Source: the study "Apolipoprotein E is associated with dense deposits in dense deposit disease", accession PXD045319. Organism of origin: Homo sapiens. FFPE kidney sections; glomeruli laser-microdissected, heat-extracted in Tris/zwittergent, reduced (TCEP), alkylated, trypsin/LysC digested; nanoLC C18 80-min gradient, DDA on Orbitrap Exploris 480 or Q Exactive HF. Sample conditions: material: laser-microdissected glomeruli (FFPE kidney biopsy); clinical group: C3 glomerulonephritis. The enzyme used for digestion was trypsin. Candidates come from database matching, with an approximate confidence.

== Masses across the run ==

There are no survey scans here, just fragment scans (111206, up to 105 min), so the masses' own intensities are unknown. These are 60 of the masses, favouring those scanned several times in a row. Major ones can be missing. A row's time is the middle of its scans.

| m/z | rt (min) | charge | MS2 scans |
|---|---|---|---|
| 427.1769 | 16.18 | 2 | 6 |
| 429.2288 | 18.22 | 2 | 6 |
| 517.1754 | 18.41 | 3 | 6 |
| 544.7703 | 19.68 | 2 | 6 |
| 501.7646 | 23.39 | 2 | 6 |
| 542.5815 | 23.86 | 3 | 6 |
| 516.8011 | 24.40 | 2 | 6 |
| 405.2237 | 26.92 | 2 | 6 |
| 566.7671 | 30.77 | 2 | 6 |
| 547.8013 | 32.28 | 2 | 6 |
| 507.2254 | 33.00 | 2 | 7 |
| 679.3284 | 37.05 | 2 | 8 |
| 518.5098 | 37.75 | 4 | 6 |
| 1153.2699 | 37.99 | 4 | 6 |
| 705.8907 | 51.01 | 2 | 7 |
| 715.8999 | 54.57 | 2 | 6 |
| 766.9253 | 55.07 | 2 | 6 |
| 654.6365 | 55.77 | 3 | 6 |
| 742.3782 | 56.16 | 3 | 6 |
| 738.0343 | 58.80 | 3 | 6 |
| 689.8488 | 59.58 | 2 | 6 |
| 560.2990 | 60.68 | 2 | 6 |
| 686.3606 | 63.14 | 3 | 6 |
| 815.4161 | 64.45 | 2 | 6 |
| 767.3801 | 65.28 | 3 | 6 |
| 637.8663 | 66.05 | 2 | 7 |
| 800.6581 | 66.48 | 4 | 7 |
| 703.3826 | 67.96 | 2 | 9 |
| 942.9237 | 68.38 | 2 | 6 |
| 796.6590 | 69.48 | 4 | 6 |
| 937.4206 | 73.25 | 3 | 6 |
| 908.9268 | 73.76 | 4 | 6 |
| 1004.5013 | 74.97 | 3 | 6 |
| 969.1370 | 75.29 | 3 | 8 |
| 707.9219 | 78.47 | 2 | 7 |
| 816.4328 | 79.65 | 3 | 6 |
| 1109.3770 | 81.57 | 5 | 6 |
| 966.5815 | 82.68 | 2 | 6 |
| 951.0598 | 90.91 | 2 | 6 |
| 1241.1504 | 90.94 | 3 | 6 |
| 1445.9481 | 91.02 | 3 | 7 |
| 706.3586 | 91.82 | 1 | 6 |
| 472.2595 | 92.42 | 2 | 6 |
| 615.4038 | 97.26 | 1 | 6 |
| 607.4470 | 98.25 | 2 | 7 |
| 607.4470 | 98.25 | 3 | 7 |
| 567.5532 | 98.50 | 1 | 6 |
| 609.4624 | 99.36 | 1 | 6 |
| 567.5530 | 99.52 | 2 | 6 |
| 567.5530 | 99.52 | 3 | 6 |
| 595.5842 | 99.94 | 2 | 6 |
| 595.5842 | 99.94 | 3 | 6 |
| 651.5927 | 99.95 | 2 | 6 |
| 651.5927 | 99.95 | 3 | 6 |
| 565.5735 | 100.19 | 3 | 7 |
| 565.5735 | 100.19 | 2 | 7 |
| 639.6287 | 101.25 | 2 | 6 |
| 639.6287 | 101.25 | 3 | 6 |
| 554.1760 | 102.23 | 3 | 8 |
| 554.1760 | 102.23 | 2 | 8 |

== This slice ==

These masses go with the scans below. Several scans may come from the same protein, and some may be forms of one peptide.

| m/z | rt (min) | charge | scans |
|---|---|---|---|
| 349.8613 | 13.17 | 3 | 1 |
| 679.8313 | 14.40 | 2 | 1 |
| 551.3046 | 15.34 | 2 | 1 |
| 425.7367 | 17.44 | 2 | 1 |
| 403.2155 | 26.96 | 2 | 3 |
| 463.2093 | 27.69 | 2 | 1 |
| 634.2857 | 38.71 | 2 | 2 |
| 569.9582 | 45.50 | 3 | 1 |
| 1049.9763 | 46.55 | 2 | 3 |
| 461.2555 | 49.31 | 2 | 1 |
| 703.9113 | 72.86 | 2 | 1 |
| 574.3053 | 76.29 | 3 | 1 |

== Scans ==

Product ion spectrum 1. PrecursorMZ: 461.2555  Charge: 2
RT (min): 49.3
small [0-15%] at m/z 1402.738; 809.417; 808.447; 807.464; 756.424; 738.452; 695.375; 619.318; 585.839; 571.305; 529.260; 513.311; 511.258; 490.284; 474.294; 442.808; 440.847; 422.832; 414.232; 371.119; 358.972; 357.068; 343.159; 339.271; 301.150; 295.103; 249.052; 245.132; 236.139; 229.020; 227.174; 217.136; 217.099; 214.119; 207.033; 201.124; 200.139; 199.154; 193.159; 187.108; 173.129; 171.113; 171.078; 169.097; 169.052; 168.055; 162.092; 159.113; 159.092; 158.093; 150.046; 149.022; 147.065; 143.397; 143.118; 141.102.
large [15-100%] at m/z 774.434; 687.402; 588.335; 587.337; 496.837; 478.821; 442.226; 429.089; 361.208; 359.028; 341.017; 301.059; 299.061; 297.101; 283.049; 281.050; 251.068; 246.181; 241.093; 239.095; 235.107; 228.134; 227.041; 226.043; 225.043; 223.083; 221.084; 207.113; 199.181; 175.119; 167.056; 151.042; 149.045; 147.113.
Assignments:
147.113: y1
246.181: y2
361.208: y3
474.294: y4
588.335: y5
687.402: y6
774.434: y7
235.107: b2
571.305: y5-17
756.424: y7-18
217.099: b2-18
207.113: a2
301.150: int. SVN
343.159: int. NLD
414.232: int. SVNL
Matches: {"FSVNLDVK": "99%"}
Protein: Alpha-crystallin B chain (CRYAB, P02511)

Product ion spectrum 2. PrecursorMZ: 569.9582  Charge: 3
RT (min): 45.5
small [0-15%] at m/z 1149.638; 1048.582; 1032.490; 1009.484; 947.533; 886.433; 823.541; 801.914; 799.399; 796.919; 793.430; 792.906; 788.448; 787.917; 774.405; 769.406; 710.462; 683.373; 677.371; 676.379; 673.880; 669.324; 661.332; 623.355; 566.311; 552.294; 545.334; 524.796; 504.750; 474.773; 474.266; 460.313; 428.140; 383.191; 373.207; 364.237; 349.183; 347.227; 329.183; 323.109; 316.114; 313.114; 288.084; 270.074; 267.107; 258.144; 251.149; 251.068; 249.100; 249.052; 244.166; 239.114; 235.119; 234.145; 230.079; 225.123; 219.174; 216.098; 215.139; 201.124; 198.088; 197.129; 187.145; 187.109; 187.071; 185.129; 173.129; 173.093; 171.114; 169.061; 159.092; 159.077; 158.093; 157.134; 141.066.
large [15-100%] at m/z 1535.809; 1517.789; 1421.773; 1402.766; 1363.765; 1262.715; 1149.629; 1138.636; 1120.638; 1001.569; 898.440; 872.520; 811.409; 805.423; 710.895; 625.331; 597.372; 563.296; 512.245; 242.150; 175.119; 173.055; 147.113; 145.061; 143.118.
Assignments:
175.119: y1
563.296: y5
676.379: y6
805.423: y7
947.533: y8
474.266: y8^2+
1048.582: y9
524.796: y9^2+
1149.629: y10
1262.715: y11
1363.765: y12
710.895: y13^2+
1535.809: y14
796.919: y15^2+
173.055: b2
288.084: b3
1032.490: b10
158.093: y1-17
566.311: y10-18^2+
1402.766: y13-18
1517.789: y14-18
787.917: y15-18^2+
270.074: b3-18
428.140: b5-18
145.061: a2
230.079: int. GDG
258.144: int. GTV
373.207: int. TK(me)E
Matches: {"DGDGTITTK(me)ELGTVMR": "90%"}
Protein: Calmodulin-1 (CALM1, P0DP23)

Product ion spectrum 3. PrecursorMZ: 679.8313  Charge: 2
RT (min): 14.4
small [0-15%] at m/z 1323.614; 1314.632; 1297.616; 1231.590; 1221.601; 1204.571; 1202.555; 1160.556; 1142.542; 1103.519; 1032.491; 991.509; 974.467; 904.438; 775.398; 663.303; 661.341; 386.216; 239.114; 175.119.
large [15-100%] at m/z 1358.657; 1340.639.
Assignments:
175.119: y1
386.216: y4
991.509: y9
1221.601: y11
239.114: b2
1103.519: y10-17
1204.571: y11-17
1358.657: precursor
Matches: {"HTENTFSRPGGR": "90%"}
Protein: Caldesmon (CALD1, Q05682)
Probable co-eluting peptide: KAQQELEEQTR (2+, m/z 680.35): y6 775.398, y7 904.438, y9 1160.556, y10 1231.590

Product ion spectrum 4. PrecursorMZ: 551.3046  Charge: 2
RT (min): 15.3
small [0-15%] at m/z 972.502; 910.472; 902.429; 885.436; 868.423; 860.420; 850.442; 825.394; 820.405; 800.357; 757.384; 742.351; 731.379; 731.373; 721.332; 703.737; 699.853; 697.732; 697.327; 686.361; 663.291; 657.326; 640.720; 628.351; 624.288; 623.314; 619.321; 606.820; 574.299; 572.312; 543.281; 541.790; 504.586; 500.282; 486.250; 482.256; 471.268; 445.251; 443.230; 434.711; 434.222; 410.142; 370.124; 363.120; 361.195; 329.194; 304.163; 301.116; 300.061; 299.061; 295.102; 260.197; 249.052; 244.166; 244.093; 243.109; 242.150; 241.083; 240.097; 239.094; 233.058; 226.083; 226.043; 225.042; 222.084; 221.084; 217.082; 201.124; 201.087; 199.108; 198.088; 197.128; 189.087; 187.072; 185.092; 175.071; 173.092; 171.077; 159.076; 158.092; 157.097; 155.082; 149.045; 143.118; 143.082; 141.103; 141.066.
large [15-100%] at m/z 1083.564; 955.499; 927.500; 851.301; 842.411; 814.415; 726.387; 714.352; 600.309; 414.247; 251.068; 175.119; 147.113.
Assignments:
147.113: y1
260.197: y2
414.247: b4
471.268: b5
600.309: b6
714.352: b7
842.411: b8
955.499: b9
697.327: b7-17
572.312: a6
686.361: a7
814.415: a8
927.500: a9
301.116: int. GEN
Matches: {"RGSIGENQIK": "99%"}
Protein: a variant or close relative of Caldesmon (CALD1, Q05682)

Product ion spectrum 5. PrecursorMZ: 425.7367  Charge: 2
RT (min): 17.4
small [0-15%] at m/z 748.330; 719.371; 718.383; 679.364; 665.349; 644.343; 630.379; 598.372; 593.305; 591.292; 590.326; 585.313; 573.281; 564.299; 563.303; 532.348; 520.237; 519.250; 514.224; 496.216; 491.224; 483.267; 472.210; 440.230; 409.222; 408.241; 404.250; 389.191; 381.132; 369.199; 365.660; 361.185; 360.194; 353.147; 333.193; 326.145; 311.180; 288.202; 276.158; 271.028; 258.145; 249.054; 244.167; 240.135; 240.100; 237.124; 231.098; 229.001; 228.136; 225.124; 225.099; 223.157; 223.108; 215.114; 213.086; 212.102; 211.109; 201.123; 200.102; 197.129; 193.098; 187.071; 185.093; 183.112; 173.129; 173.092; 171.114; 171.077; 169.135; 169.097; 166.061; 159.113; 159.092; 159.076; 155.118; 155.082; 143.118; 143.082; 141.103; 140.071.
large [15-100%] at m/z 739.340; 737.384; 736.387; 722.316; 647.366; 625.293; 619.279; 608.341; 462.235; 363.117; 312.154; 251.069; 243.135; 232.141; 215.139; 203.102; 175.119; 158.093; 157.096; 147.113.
Assignments:
147.113: y1
276.158: y2
404.250: y3
608.341: y5
737.384: y6
369.199: y6^2+
243.135: b2
258.145: y2-18
590.326: y5-18
719.371: y6-18
360.194: y6-18^2+
225.124: b2-18
215.139: a2
333.193: int. GFK
462.235: int. EGFK
Matches: {"LEGFKEK": "90%"}
Protein: Allograft inflammatory factor 1 (AIF1, P55008)

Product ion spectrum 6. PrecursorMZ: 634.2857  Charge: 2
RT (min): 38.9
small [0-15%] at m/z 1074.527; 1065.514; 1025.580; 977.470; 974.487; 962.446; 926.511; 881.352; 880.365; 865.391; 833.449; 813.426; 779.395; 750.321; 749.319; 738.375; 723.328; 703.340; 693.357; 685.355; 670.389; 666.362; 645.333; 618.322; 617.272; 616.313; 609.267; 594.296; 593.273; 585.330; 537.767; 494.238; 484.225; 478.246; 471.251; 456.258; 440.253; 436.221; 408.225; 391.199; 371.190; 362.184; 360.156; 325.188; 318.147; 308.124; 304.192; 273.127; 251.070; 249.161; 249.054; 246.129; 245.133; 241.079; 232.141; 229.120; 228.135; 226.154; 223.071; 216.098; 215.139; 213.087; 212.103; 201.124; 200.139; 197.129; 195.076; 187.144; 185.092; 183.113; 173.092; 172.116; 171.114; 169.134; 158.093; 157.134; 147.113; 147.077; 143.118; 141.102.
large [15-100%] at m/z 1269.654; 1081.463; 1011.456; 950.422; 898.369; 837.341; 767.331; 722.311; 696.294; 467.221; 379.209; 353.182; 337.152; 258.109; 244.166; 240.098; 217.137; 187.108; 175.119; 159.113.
Assignments:
175.119: y1
478.246: y4
593.273: y5
722.311: y6
837.341: y7
950.422: y8
1081.463: y9
187.108: b2
318.147: b3
158.093: y1-17
159.113: a2
360.156: int. MID
Matches: {"SVMIDEDMTAR": "99%"}
Protein: Scaffold protein ILK (ILK, Q13418)

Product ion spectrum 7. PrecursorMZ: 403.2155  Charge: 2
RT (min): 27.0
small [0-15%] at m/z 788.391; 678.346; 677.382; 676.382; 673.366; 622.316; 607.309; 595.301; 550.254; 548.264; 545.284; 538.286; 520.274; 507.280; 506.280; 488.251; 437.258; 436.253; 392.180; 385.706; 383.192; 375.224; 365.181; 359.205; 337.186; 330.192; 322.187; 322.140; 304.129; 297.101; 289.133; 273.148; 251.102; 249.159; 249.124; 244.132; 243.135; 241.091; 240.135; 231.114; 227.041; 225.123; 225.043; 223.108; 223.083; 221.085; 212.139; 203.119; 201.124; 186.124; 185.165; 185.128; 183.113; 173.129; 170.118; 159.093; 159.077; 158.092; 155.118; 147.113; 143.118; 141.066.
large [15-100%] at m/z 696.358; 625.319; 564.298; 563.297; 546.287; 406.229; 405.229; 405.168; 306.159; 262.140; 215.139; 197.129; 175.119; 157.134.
Compared with scan 2, this peptide measures about 902.44 Da lighter. Recurring here: scan 2's y1, y5 and y6.
Assignments:
175.119: y1
306.159: y2
405.229: y3
506.280: y4
563.297: y5
676.382: y6
243.135: b2
158.092: y1-17
289.133: y2-17
545.284: y5-18
273.148: y5-18^2+
225.123: b2-18
383.192: b4-18
215.139: a2
Matches: {"ELGTVMR": "99%"}
Protein: Calmodulin-1 (CALM1, P0DP23) (or a close relative)

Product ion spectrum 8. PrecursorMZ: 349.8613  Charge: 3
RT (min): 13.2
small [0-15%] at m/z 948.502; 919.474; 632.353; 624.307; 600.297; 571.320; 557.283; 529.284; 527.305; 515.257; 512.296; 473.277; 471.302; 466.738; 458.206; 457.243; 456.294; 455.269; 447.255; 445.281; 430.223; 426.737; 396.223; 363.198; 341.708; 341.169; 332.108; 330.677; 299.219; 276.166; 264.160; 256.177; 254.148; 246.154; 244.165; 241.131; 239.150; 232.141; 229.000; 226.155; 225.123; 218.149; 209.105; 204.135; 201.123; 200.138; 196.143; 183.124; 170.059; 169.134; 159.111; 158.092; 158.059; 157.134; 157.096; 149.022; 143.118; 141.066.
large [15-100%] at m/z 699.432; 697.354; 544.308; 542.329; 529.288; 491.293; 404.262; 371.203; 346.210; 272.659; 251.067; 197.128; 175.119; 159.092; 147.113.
Assignments:
147.113: y1
404.262: y3
491.293: y4
948.502: y7
256.177: b2
371.203: b3
557.283: b4
330.677: y5-17^2+
239.150: b2-17
529.288: a4
159.092: imm(W)
Matches: {"VRDWSTRK": "99%"}
Protein: Scaffold protein ILK (ILK, Q13418)

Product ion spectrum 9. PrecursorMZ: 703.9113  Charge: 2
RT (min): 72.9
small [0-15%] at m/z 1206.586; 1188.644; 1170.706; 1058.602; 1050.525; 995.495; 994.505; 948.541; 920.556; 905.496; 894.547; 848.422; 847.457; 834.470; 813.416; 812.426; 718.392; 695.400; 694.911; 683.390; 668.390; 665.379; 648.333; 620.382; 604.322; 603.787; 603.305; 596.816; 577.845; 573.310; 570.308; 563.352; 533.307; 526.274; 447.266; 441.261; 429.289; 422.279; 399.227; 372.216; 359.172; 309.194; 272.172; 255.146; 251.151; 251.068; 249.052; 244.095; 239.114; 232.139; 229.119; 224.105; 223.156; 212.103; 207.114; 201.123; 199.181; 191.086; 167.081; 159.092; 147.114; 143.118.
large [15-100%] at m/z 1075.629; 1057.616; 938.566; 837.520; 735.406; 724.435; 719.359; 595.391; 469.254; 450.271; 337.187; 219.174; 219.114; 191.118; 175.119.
Assignments:
175.119: y1
272.172: y2
595.391: y5
724.435: y6
837.520: y7
938.566: y8
1075.629: y9
668.390: y11^2+
219.114: b2
469.254: b4
570.308: b5
683.390: b6
812.426: b7
255.146: y2-17
920.556: y8-18
1057.616: y9-18
1058.602: y9-17
1170.706: y10-18
665.379: b6-18
191.118: a2
441.261: a4
694.911: precursor-18^2+
695.400: precursor-17^2+
223.156: int. LH-28
239.114: int. HT
251.151: int. LH
Matches: {"AFLHTLEPLIPR": "99%"}
Protein: Scaffold protein ILK (ILK, Q13418)

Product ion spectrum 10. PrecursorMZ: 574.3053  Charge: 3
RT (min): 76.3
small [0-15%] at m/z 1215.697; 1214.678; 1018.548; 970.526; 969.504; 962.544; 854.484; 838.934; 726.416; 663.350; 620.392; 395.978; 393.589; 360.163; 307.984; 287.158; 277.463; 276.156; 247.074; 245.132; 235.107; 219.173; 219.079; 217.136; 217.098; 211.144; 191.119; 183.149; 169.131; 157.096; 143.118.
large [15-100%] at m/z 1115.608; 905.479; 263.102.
Assignments: none
Matches: no reliable match

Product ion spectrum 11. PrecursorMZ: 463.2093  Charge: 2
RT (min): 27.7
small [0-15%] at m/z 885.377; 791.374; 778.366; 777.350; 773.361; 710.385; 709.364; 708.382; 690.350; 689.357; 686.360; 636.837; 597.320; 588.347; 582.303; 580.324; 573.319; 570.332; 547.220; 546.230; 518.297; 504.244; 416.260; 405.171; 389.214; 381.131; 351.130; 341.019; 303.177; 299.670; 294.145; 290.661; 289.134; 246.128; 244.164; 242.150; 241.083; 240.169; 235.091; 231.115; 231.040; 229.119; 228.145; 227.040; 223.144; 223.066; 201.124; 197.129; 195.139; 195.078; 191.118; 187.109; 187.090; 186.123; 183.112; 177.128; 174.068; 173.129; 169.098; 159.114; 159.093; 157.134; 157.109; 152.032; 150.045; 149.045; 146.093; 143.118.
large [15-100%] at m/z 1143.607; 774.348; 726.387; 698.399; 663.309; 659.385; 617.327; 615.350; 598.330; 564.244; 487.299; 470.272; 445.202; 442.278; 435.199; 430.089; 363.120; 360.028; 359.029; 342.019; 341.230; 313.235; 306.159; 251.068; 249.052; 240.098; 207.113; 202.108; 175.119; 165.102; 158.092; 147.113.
Assignments: none
Matches: no reliable match
Several fragments fit a peptide of similar m/z: RALEQQVEEMR (3+, m/z 463.57): y1 175.119, b2 228.145, y2 306.159, b3 341.230, y3 435.199, b4 470.272, y4 564.244, b5 598.330, y5 663.309, b6 726.387, y6 791.374

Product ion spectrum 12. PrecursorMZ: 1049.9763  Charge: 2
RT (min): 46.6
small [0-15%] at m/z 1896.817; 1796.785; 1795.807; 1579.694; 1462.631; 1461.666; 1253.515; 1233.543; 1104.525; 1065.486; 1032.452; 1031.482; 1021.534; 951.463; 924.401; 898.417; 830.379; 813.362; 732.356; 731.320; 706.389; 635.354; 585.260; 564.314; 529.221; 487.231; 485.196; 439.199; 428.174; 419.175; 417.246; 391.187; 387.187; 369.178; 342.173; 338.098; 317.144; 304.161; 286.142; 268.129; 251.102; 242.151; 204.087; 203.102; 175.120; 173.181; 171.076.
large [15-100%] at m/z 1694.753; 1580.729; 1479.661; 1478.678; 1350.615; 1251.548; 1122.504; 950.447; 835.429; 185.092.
Assignments:
175.120: y1
304.161: y2
417.246: y3
564.314: y4
635.354: y5
706.389: y6
835.429: y7
950.447: y8
1065.486: y9
1122.504: y10
1251.548: y11
1350.615: y12
1479.661: y13
1580.729: y14
1694.753: y15
898.417: y16^2+
1896.817: y17
203.102: b2
1795.807: b17
1233.543: y11-18
1461.666: y13-18
1462.631: y13-17
185.092: b2-18
286.142: b3-18
387.187: b4-18
731.320: b7-18
830.379: b8-18
317.144: int. TTN
Matches: {"TTTTNTQ(deam)VEGDDEAAFLER": "90%", "TTTTN(deam)TQVEGDDEAAFLER": "5%"}
Protein: Caldesmon (CALD1, Q05682)

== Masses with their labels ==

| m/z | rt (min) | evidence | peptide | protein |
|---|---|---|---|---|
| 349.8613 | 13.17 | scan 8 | VRDWSTRK | ILK |
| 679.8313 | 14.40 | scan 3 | HTENTFSRPGGR | CALD1 |
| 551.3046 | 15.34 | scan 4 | RGSIGENQIK | a variant or close relative of CALD1 |
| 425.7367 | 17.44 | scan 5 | LEGFKEK | AIF1 |
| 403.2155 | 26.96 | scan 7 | ELGTVMR | CALM1 (or a close relative) |
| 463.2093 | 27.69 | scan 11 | not assigned | - |
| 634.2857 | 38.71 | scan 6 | SVMIDEDMTAR | ILK |
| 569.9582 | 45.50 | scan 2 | DGDGTITTK(me)ELGTVMR | CALM1 |
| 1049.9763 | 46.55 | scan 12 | TTTTNTQ(deam)VEGDDEAAFLER (site uncertain) | CALD1 |
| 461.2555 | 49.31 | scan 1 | FSVNLDVK | CRYAB |
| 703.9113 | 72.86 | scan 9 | AFLHTLEPLIPR | ILK |
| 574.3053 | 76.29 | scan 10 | not assigned | - |

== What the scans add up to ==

- Scans 2 and 7: 2 peptides of Calmodulin-1 (CALM1, P0DP23). These scans cover residues 23-38 of its 149 residues. 1 of the peptides could also come from a close relative.
- Scans 3, 4 and 12: 3 peptides of Caldesmon (CALD1, Q05682) or of its close relatives.
- Scans 6, 8 and 9: 3 peptides of Scaffold protein ILK (ILK, Q13418). These scans cover residues 224-231, 306-317 and 324-334 of its 452 residues.